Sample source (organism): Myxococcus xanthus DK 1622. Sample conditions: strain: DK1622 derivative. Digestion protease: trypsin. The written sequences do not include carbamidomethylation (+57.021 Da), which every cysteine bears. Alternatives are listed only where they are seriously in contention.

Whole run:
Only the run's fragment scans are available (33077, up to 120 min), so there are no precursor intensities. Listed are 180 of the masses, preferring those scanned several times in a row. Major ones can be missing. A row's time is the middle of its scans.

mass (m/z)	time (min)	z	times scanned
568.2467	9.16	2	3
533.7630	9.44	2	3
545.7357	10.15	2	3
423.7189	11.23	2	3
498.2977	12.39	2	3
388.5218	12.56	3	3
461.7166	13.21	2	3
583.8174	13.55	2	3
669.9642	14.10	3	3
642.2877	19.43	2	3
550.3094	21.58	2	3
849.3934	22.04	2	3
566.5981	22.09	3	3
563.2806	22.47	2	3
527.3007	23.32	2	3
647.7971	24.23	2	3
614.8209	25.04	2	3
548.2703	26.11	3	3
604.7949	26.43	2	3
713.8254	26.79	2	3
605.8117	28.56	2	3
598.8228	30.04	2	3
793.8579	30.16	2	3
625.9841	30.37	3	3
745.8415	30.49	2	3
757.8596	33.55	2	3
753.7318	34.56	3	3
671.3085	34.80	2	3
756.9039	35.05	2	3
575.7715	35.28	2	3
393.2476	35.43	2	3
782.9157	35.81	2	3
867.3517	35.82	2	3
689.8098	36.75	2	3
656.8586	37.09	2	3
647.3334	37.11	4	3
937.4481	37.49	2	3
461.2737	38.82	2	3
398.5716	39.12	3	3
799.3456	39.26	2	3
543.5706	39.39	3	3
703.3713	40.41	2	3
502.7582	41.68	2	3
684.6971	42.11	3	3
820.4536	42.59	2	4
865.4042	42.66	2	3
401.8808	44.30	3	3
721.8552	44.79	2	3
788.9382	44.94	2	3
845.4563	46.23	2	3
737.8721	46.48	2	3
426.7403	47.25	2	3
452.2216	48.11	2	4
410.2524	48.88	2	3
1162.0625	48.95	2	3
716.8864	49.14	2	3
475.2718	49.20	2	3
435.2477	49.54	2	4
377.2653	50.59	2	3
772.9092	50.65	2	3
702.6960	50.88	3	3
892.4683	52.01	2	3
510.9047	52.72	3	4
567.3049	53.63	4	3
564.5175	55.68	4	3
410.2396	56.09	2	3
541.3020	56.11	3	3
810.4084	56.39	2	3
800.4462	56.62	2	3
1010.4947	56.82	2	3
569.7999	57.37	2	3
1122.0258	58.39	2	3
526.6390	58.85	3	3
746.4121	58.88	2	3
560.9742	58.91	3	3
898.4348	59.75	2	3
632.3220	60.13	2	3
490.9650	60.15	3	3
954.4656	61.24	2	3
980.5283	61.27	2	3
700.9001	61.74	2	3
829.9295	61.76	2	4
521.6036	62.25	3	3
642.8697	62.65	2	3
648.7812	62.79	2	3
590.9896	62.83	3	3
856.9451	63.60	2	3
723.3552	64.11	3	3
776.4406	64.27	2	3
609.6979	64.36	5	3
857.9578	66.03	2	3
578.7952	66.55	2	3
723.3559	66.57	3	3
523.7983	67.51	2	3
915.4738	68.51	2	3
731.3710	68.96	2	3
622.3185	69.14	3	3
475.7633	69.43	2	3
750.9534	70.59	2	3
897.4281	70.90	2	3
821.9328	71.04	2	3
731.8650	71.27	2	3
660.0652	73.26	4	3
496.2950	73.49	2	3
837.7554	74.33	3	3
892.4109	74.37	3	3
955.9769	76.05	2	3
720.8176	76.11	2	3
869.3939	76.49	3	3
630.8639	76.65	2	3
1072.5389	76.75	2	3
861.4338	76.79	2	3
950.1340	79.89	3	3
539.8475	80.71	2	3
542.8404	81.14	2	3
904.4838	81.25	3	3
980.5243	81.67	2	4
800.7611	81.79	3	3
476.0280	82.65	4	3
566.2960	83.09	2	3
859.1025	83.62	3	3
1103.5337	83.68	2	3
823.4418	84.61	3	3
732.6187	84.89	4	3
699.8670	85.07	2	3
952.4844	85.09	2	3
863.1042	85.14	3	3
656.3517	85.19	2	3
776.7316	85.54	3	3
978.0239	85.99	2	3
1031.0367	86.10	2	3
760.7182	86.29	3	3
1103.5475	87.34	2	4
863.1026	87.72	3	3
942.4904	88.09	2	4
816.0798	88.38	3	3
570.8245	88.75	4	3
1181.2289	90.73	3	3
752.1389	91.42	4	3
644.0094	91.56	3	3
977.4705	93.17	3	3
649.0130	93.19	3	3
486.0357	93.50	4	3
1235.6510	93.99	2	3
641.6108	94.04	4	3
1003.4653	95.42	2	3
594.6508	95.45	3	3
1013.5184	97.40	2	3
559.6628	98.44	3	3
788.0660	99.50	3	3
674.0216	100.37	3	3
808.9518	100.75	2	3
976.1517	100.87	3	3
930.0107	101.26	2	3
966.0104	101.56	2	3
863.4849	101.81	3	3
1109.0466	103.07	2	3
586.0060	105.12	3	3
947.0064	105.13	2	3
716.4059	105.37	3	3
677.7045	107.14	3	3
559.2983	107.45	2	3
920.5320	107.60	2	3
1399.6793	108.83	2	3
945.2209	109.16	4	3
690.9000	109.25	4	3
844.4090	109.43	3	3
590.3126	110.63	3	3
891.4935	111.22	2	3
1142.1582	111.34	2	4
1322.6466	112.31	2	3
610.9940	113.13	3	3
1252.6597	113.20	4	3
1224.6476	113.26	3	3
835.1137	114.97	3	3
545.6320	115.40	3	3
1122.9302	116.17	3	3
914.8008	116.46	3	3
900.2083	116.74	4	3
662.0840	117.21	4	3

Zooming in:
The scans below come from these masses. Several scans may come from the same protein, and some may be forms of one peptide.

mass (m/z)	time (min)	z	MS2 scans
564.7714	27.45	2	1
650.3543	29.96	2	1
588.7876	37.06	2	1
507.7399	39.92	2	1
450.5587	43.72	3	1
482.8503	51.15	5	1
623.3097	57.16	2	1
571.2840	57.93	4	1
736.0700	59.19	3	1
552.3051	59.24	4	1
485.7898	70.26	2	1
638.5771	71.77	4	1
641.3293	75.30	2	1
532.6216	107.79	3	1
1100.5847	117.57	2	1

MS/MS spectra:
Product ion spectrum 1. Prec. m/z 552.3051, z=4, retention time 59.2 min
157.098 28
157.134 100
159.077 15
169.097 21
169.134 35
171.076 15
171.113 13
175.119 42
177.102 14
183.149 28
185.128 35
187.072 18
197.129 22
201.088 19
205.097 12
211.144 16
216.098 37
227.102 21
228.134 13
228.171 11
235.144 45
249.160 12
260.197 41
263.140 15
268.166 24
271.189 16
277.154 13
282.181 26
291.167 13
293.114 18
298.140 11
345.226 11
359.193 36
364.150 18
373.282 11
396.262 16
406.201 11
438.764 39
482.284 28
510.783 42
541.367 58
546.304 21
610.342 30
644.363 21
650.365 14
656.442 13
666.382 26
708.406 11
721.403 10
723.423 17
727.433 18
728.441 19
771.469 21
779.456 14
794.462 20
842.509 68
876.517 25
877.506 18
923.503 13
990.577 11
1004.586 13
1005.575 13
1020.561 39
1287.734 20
Peptide candidates:
- SGAAEYLVKPVAPEALQHAVR, 0.99
From: diguanylate cyclase (MXAN_4463, Q1D3Y9)
Peaks accounted for: 175.119: y_1, 510.783: y_9++, 1020.561: y_9, 216.098: b_3, 610.342: y_5, 482.284: y_4, 268.166: int PVA, 644.363: y_12++, 546.304: y_10++, 794.462: y_7, 364.150: int AEY, 723.423: y_6, 396.262: int KPVA, 923.503: y_8, 406.201: int EYL, 708.406: y_13++, 298.140: int APE, 345.226: y_3

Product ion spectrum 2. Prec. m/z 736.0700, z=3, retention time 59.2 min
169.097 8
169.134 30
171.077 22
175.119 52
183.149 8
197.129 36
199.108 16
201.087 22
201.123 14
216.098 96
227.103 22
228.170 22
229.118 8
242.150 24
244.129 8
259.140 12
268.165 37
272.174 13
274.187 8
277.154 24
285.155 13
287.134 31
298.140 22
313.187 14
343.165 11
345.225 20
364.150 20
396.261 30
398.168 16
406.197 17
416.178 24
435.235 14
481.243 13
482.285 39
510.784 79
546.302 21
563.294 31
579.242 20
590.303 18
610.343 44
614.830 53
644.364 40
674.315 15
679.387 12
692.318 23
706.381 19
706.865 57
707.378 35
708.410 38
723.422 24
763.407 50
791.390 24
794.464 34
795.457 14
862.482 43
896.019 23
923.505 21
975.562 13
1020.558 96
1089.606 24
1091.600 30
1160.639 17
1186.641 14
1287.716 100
Same neutral mass as scan 1, in a different charge state and at about the same time. Shared peaks include that scan's y_6, y_7, y_8, y_9, y_9++, y_10++, y_12++ and y_13++.
Peptide candidates:
- SGAAEYLVKPVAPEALQHAVR, 0.99
From: diguanylate cyclase (MXAN_4463, Q1D3Y9)
Peaks accounted for: 1287.716: y_12, 216.098: b_3, 1020.558: y_9, 510.784: y_9++, 175.119: y_1, 610.343: y_5, 644.364: y_12++, 482.285: y_4, 708.410: y_13++, 268.165: int PVA, 197.129: int PV, 794.464: y_7, 287.134: b_4, 1091.600: y_10, 169.134: int PV-CO, 396.261: int KPVA, 791.390: b_8, 723.422: y_6, 416.178: b_5, 277.154: int YL, 242.150: int LQ, 692.318: b_7, 896.019: y_16++, 298.140: int APE, 228.170: int VK, 201.087: int AE, 227.103: int PE, 923.505: y_8, 546.302: y_10++, 345.225: y_3, 579.242: b_6, 364.150: int AEY, 406.197: int EYL, 199.108: int PE-CO, 398.168: b_5-H2O, 674.315: b_7-H2O, 313.187: int ALQ, 1186.641: b_12, 259.140: a_4, 274.187: y_2, 169.097: int AP

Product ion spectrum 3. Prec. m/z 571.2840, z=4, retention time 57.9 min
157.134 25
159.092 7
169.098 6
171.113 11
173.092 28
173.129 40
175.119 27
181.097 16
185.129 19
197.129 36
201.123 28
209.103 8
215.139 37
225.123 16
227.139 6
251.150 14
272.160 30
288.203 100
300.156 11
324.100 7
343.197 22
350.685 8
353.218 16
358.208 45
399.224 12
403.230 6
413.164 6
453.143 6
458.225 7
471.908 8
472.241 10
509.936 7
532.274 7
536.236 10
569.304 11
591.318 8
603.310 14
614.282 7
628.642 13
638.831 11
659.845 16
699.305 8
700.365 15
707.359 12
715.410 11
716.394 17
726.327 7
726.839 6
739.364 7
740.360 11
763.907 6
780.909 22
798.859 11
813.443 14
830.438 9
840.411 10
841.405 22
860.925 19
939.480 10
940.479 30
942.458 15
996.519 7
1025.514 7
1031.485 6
Peptide candidates:
- ELGVYCEIHRPDLPAEDIR, 0.99
From: GMP synthase [glutamine-hydrolyzing] (guaA, Q1D5W6)
Peaks accounted for: 288.203: y_2, 215.139: a_2, 272.160: a_3, 175.119: y_1, 780.909: y_13++, 860.925: y_14++, 716.394: y_12++, 225.123: b_2-H2O, 659.845: y_11++, 942.458: y_15++, 700.365: y_6, 251.150: int IH, 813.443: y_7, 603.310: y_5, 628.642: y_15+++, 399.224: b_4, 171.113: int LG, 300.156: b_3, 840.411: b_14++, 350.685: y_6++, 591.318: y_10++, 532.274: y_4, 324.100: int YC, 413.164: int PAED, 403.230: y_3, 726.839: b_12-NH3++, 453.143: int YCE, 169.098: int PA

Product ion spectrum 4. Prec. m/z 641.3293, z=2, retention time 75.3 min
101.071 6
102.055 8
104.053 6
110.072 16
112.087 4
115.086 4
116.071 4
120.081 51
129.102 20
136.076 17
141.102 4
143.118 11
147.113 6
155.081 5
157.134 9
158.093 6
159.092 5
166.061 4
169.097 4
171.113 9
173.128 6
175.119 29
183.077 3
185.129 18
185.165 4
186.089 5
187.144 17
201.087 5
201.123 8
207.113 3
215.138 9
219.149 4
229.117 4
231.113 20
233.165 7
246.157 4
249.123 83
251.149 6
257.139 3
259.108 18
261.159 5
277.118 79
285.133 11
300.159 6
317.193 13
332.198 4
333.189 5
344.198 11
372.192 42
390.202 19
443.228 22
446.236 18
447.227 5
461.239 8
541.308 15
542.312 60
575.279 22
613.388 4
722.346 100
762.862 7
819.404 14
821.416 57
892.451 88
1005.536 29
Peptide candidates:
- EFIAVFEEAAR, 0.99
From: GMP synthase [glutamine-hydrolyzing] (guaA, Q1D5W6)
Peaks accounted for: 722.346: y_6, 892.451: y_8, 249.123: a_2, 277.118: b_2, 821.416: y_7, 120.081: immonium F, 372.192: b_3-H2O, 1005.536: y_9, 175.119: y_1, 443.228: b_4-H2O, 575.279: y_5, 390.202: b_3, 446.236: y_4, 259.108: b_2-H2O, 185.129: int IA, 317.193: y_3, 143.118: int AV-CO, 157.134: int IA-CO, 171.113: int AV, 461.239: b_4, 102.055: a_1, 233.165: int FI-CO, 158.093: y_1-NH3, 447.227: int AVFE, 261.159: int FI, 201.087: int EA, 332.198: int FIA, 112.087: immonium R-NH3, 246.157: y_2, 183.077: int EA-H2O

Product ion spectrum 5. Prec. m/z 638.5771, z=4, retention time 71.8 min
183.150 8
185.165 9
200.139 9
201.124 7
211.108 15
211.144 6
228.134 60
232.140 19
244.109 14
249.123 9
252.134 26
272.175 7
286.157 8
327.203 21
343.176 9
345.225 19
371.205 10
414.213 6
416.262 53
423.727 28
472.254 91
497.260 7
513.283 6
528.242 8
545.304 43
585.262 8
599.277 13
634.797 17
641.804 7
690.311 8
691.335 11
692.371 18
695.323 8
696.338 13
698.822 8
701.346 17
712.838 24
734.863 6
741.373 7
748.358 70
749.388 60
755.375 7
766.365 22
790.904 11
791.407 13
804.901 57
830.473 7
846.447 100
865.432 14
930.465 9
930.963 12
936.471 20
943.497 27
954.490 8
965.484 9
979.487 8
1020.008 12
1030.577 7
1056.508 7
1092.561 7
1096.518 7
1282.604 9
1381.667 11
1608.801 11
Peptide candidates:
- VQVWMSHGDRVEALPPGFEAIGR, 0.99
From: GMP synthase [glutamine-hydrolyzing] (guaA, Q1D5W6)
Peaks accounted for: 846.447: y_8, 472.254: y_9++, 748.358: b_13++, 749.388: y_7, 228.134: b_2, 804.901: b_14++, 416.262: y_4, 545.304: y_5, 423.727: y_8++, 943.497: y_9, 252.134: int PPG, 712.838: b_12++, 327.203: b_3, 345.225: y_3, 232.140: y_2, 692.371: y_6, 211.108: b_2-NH3, 930.963: b_17++ isotope, 1020.008: y_19++, 1608.801: b_14, 371.205: int DRV, 930.465: b_17++, 200.139: a_2, 954.490: y_18++, 286.157: int VW, 528.242: int PPGFE, 183.150: int LP-CO, 211.144: int LP, 513.283: b_4, 414.213: int QVW

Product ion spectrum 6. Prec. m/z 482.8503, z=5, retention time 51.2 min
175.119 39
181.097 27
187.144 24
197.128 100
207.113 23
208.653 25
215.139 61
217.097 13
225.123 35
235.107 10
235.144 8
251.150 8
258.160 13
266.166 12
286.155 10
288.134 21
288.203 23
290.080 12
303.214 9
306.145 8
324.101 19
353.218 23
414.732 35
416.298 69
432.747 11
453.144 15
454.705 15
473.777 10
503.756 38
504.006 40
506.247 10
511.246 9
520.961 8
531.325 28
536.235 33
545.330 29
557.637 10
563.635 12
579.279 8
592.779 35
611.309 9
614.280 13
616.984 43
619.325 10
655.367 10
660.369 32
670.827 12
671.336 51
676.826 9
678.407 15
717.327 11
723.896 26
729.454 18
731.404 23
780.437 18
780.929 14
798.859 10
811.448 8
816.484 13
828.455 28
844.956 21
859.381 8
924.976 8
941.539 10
Compared with scan 3, the neutral mass is about 128.11 Da heavier. Moved by the same mass, divided by the ion's charge: that scan's y_3 to 531.325 (y_4 here), y_4 to 660.369 (y_5 here), y_5 to 731.404 (y_6 here), y_6 to 828.455 (y_7 here), y_6++ to 414.732 (y_7++ here).
Peptide candidates:
- ELGVYCEIHRPDLPAEDIRK, 0.99
From: GMP synthase [glutamine-hydrolyzing] (guaA, Q1D5W6)
Peaks accounted for: 416.298: y_3, 215.139: a_2, 671.336: y_16+++, 616.984: y_15+++, 225.123: b_2-H2O, 414.732: y_7++, 660.369: y_5, 531.325: y_4, 828.455: y_7, 723.896: y_12++, 208.653: y_3++, 731.404: y_6, 844.956: y_14++, 324.101: int YC, 780.437: y_13++, 453.144: int YCE, 563.635: y_14+++, 266.166: y_4++, 290.080: int CE, 655.367: y_11++, 506.247: int HRPD, 941.539: y_8, 303.214: y_2, 251.150: int IH, 924.976: y_15++

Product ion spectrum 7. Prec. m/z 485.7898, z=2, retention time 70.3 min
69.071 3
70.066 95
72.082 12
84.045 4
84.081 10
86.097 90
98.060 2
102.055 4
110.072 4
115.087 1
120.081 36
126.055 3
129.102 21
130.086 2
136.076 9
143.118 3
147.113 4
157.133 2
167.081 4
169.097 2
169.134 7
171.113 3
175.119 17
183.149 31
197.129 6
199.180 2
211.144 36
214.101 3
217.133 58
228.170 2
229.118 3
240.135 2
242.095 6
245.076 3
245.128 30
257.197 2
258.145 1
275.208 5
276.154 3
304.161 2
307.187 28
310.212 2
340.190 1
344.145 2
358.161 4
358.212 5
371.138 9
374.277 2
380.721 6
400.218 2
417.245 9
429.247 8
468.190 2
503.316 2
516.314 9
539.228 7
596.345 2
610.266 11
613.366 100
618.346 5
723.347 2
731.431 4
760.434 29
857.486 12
Peptide candidates:
- LPFPVLER, 0.99
From: GMP synthase [glutamine-hydrolyzing] (guaA, Q1D5W6)
Peaks accounted for: 613.366: y_5, 70.066: immonium P, 86.097: immonium L/I, 217.133: int PF-CO, 120.081: immonium F, 211.144: b_2, 183.149: a_2, 245.128: int PF, 760.434: y_6, 307.187: y_5++, 175.119: y_1, 857.486: y_7, 72.082: immonium V, 516.314: y_4, 417.245: y_3, 429.247: y_7++, 169.134: int PV-CO, 197.129: int PV, 380.721: y_6++, 358.212: b_3, 102.055: immonium E, 84.045: immonium E-H2O, 400.218: y_3-NH3, 596.345: y_5-NH3, 304.161: y_2, 310.212: int PVL

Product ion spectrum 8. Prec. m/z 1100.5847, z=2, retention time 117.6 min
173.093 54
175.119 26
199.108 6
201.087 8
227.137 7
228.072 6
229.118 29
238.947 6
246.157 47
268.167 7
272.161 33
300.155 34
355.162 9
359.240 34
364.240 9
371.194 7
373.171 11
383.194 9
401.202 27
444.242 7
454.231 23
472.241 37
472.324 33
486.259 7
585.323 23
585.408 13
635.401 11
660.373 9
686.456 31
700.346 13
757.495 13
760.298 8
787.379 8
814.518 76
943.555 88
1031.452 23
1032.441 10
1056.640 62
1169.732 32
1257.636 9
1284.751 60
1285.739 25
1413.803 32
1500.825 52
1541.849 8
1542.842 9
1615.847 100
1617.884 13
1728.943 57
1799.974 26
Peptide candidates:
- TAVEALDSEDLLEGATLLIAR, 0.99
From: Uncharacterized protein (MXAN_6910, Q1CX49)
Peaks accounted for: 1615.847: y_15, 943.555: y_9, 814.518: y_8, 1056.640: y_10, 1284.751: y_12, 1728.943: y_16, 173.093: b_2, 1500.825: y_14, 246.157: y_2, 472.241: b_5, 300.155: int AVE, 359.240: y_3, 272.161: b_3, 472.324: y_4, 1169.732: y_11, 1413.803: y_13, 686.456: y_6, 229.118: int VE, 401.202: b_4, 175.119: y_1, 1799.974: y_17, 585.323: b_6, 1031.452: b_10, 454.231: b_5-H2O, 585.408: y_5, 700.346: b_7, 757.495: y_7, 383.194: b_4-H2O, 1257.636: b_12, 201.087: int EA, 787.379: b_8, 371.194: int AVEA, 444.242: a_5

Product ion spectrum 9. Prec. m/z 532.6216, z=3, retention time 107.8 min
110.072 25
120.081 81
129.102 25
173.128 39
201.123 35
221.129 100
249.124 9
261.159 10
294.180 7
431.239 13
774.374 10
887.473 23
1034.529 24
Peptide candidates:
- TFSLLFLDLDHFK, 0.99
From: diguanylate cyclase (MXAN_4463, Q1D3Y9)
Peaks accounted for: 221.129: a_2, 120.081: immonium F, 173.128: int SL-CO, 201.123: int SL, 129.102: y_1-H2O, 110.072: immonium H, 1034.529: y_8, 431.239: y_3, 774.374: y_6, 261.159: int LF, 249.124: b_2, 294.180: y_2

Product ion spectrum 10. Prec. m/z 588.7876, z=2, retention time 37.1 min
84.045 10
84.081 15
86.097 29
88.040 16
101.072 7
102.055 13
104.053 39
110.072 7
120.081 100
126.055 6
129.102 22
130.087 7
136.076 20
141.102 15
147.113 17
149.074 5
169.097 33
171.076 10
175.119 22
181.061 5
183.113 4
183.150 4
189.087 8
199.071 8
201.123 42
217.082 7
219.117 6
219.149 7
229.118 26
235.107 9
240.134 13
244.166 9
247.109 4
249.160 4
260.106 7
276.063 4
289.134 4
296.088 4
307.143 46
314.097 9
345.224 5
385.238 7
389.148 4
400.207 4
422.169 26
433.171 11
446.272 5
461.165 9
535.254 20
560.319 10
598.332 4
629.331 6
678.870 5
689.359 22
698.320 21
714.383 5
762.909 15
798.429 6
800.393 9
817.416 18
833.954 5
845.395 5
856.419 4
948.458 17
Peptide candidates:
- DLMQENASLR, 0.99
From: diguanylate cyclase (MXAN_4463, Q1D3Y9)
Peaks accounted for: 201.123: a_2, 104.053: immonium M, 86.097: immonium L/I, 229.118: b_2, 175.119: y_1, 689.359: y_6, 817.416: y_7, 948.458: y_8, 88.040: a_1, 102.055: immonium E, 84.045: immonium E-H2O, 560.319: y_5, 800.393: y_7-NH3, 101.072: immonium Q, 446.272: y_4, 389.148: int MQE, 400.207: y_7-H2O++

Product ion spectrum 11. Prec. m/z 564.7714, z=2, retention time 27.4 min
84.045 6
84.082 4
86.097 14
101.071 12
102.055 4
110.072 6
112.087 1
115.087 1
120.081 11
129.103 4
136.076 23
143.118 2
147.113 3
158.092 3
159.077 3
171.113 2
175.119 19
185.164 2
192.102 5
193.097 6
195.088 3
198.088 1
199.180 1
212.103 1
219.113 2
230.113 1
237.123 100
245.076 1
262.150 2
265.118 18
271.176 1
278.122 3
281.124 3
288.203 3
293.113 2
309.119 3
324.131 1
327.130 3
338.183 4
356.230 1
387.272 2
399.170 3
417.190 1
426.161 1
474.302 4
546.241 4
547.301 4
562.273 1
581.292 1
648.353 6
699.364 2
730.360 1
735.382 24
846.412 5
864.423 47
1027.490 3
Peptide candidates:
- TYESTCVLR, 0.99
From: GMP synthase [glutamine-hydrolyzing] (guaA, Q1D5W6)
Peaks accounted for: 237.123: a_2, 864.423: y_7, 735.382: y_6, 136.076: immonium Y, 175.119: y_1, 265.118: b_2, 86.097: immonium L/I, 648.353: y_5, 84.045: immonium E-H2O, 846.412: y_7-H2O, 547.301: y_4, 102.055: immonium E, 288.203: y_2, 158.092: y_1-NH3, 1027.490: y_8, 293.113: int YE, 387.272: y_3, 112.087: immonium R-NH3, 271.176: y_2-NH3

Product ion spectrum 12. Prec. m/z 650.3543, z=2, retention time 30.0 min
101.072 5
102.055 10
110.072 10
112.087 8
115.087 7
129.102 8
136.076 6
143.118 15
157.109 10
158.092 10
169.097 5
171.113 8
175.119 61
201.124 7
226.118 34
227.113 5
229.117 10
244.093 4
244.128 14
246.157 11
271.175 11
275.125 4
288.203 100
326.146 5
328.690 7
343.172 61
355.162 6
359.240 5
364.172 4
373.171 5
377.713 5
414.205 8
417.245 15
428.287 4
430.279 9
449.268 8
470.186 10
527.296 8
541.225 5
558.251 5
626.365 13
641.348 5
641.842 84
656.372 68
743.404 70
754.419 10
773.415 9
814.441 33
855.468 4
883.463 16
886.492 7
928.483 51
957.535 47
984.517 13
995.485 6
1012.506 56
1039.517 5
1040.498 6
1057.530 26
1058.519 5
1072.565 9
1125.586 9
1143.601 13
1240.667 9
Peptide candidates:
- RADAIVQEEIR, 0.99
From: GMP synthase [glutamine-hydrolyzing] (guaA, Q1D5W6)
Peaks accounted for: 288.203: y_2, 641.842: parent-NH3++, 175.119: y_1, 343.172: b_3, 1012.506: b_9, 957.535: y_8, 883.463: b_8, 417.245: y_3, 1143.601: y_10, 984.517: a_9, 626.365: b_6, 271.175: y_2-NH3, 157.109: y_1-H2O, 754.419: b_7, 102.055: immonium E, 158.092: y_1-NH3, 773.415: y_6, 1072.565: y_9, 1125.586: b_10, 527.296: b_5, 112.087: immonium R-NH3, 414.205: b_4, 886.492: y_7, 995.485: b_9-NH3, 641.348: parent-H2O++, 377.713: b_7++, 326.146: b_3-NH3, 101.072: immonium Q, 855.468: a_8
Apparently also in the isolation window: GSVENASPEALAR, 2+, precursor 650.83. Ions: 244.128: b_3, 246.157: y_2, 359.240: y_3, 373.171: b_4, 430.279: y_4, 558.251: b_6, 656.372: y_6, 743.404: y_7, 814.441: y_8, 928.483: y_9, 1057.530: y_10

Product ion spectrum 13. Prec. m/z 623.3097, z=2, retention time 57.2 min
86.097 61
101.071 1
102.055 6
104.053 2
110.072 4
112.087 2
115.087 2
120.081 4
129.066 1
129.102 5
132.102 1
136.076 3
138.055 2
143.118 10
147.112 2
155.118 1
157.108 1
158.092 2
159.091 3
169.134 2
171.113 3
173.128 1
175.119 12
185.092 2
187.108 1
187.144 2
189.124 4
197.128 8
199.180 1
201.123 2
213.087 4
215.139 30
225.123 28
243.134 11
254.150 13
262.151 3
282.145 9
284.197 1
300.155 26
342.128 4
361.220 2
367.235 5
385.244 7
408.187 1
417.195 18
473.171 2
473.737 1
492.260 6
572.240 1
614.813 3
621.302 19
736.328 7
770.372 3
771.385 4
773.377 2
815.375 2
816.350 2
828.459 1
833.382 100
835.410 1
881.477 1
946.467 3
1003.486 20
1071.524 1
Peptide candidates:
- ELGLPDEMVSR, 0.99
From: GMP synthase [glutamine-hydrolyzing] (guaA, Q1D5W6)
Peaks accounted for: 833.382: y_7, 86.097: immonium L/I, 215.139: a_2, 225.123: b_2-H2O, 300.155: b_3, 1003.486: y_9, 621.302: y_5, 417.195: y_7++, 175.119: y_1, 243.134: b_2, 143.118: int LG-CO, 282.145: b_3-H2O, 736.328: y_6, 492.260: y_4, 102.055: a_1, 213.087: int PD, 342.128: int PDE, 262.151: y_2, 171.113: int LG, 946.467: y_8, 473.171: int PDEM, 816.350: y_7-NH3, 361.220: y_3, 158.092: y_1-NH3, 185.092: int PD-CO, 112.087: immonium R-NH3, 815.375: y_7-H2O, 104.053: immonium M, 572.240: int PDEMV, 473.737: y_8++, 408.187: y_7-H2O++, 187.108: int VS, 284.197: int LGL, 157.108: y_1-H2O

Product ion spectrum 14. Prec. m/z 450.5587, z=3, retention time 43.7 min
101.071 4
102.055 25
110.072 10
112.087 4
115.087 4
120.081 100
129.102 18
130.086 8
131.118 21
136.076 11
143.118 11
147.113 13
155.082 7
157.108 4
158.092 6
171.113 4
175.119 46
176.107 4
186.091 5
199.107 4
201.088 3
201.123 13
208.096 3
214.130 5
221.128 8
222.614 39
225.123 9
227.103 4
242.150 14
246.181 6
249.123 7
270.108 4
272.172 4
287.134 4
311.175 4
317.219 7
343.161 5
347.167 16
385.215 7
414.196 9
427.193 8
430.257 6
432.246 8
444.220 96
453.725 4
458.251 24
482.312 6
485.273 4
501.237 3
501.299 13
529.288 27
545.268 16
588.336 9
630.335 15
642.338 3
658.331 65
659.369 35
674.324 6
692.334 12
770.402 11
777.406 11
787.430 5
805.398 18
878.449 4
Peptide candidates:
- RGPFAEFTPGDR, 0.99
From: GMP synthase [glutamine-hydrolyzing] (guaA, Q1D5W6)
Peaks accounted for: 120.081: immonium F, 444.220: y_4, 658.331: b_6, 175.119: y_1, 222.614: y_4++, 529.288: b_5, 102.055: immonium E, 458.251: b_4, 805.398: b_7, 545.268: y_5, 347.167: y_3, 630.335: a_6, 692.334: y_6, 777.406: a_7, 427.193: y_4-NH3, 221.128: int FT-CO, 249.123: int FT, 155.082: int GP, 430.257: a_4, 674.324: y_6-H2O, 158.092: y_1-NH3, 214.130: b_2, 157.108: y_1-H2O, 112.087: immonium R-NH3, 171.113: int TP-CO, 199.107: int TP, 270.108: int PGD, 453.725: b_8++, 201.088: int AE

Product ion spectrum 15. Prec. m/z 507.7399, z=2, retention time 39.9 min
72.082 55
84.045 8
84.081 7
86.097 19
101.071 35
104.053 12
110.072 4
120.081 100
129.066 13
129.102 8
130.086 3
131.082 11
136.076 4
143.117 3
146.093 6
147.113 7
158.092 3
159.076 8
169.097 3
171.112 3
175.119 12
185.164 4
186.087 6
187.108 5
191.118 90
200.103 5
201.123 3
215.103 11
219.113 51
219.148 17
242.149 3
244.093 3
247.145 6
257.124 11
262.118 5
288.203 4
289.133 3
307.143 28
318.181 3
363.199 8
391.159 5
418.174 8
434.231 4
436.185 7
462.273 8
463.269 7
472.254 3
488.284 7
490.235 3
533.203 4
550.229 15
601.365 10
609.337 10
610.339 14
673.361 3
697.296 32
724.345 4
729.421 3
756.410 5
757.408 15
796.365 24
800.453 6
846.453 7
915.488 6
Peptide candidates:
- AFVFNECK, 0.99
From: GMP synthase [glutamine-hydrolyzing] (guaA, Q1D5W6)
Peaks accounted for: 120.081: immonium F, 191.118: a_2, 72.082: immonium V, 219.113: b_2, 697.296: y_5, 307.143: y_2, 796.365: y_6, 219.148: int FV-CO, 550.229: y_4, 129.102: y_1-H2O, 418.174: y_3-H2O, 84.045: immonium E-H2O, 147.113: y_1, 436.185: y_3, 84.081: immonium K-NH3, 247.145: int FV, 391.159: int FNE, 262.118: int FN, 533.203: y_4-NH3, 289.133: y_2-H2O, 244.093: int NE, 318.181: b_3, 130.086: y_1-NH3

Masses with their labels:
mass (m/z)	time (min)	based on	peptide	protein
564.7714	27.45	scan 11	TYESTCVLR	guaA
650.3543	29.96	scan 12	RADAIVQEEIR	guaA
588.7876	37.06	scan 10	DLMQENASLR	diguanylate cyclase (Q1D3Y9)
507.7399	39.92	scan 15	AFVFNECK	guaA
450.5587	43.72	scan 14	RGPFAEFTPGDR	guaA
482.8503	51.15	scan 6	ELGVYCEIHRPDLPAEDIRK	guaA
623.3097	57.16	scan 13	ELGLPDEMVSR	guaA
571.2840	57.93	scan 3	ELGVYCEIHRPDLPAEDIR	guaA
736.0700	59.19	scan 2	SGAAEYLVKPVAPEALQHAVR	diguanylate cyclase (Q1D3Y9)
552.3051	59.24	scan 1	SGAAEYLVKPVAPEALQHAVR	diguanylate cyclase (Q1D3Y9)
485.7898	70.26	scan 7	LPFPVLER	guaA
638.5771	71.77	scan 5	VQVWMSHGDRVEALPPGFEAIGR	guaA
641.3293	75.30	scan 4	EFIAVFEEAAR	guaA
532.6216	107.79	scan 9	TFSLLFLDLDHFK	diguanylate cyclase (Q1D3Y9)
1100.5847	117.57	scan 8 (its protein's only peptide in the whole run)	TAVEALDSEDLLEGATLLIAR	Uncharacterized protein (Q1CX49) (rests on one peptide)

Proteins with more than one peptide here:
- Scans 1, 2, 9 and 10: 3 peptides of diguanylate cyclase (MXAN_4463, Q1D3Y9). These scans cover residues 94-114, 121-130 and 308-320 of its 457 residues.
- Scans 3, 4, 5, 6, 7, 11, 12, 13, 14 and 15: 10 peptides of GMP synthase [glutamine-hydrolyzing] (guaA, Q1D5W6). These scans cover residues 27-46, 117-151, 188-195, 307-317, 382-392, 418-428, 457-465 and 480-487 of its 517 residues.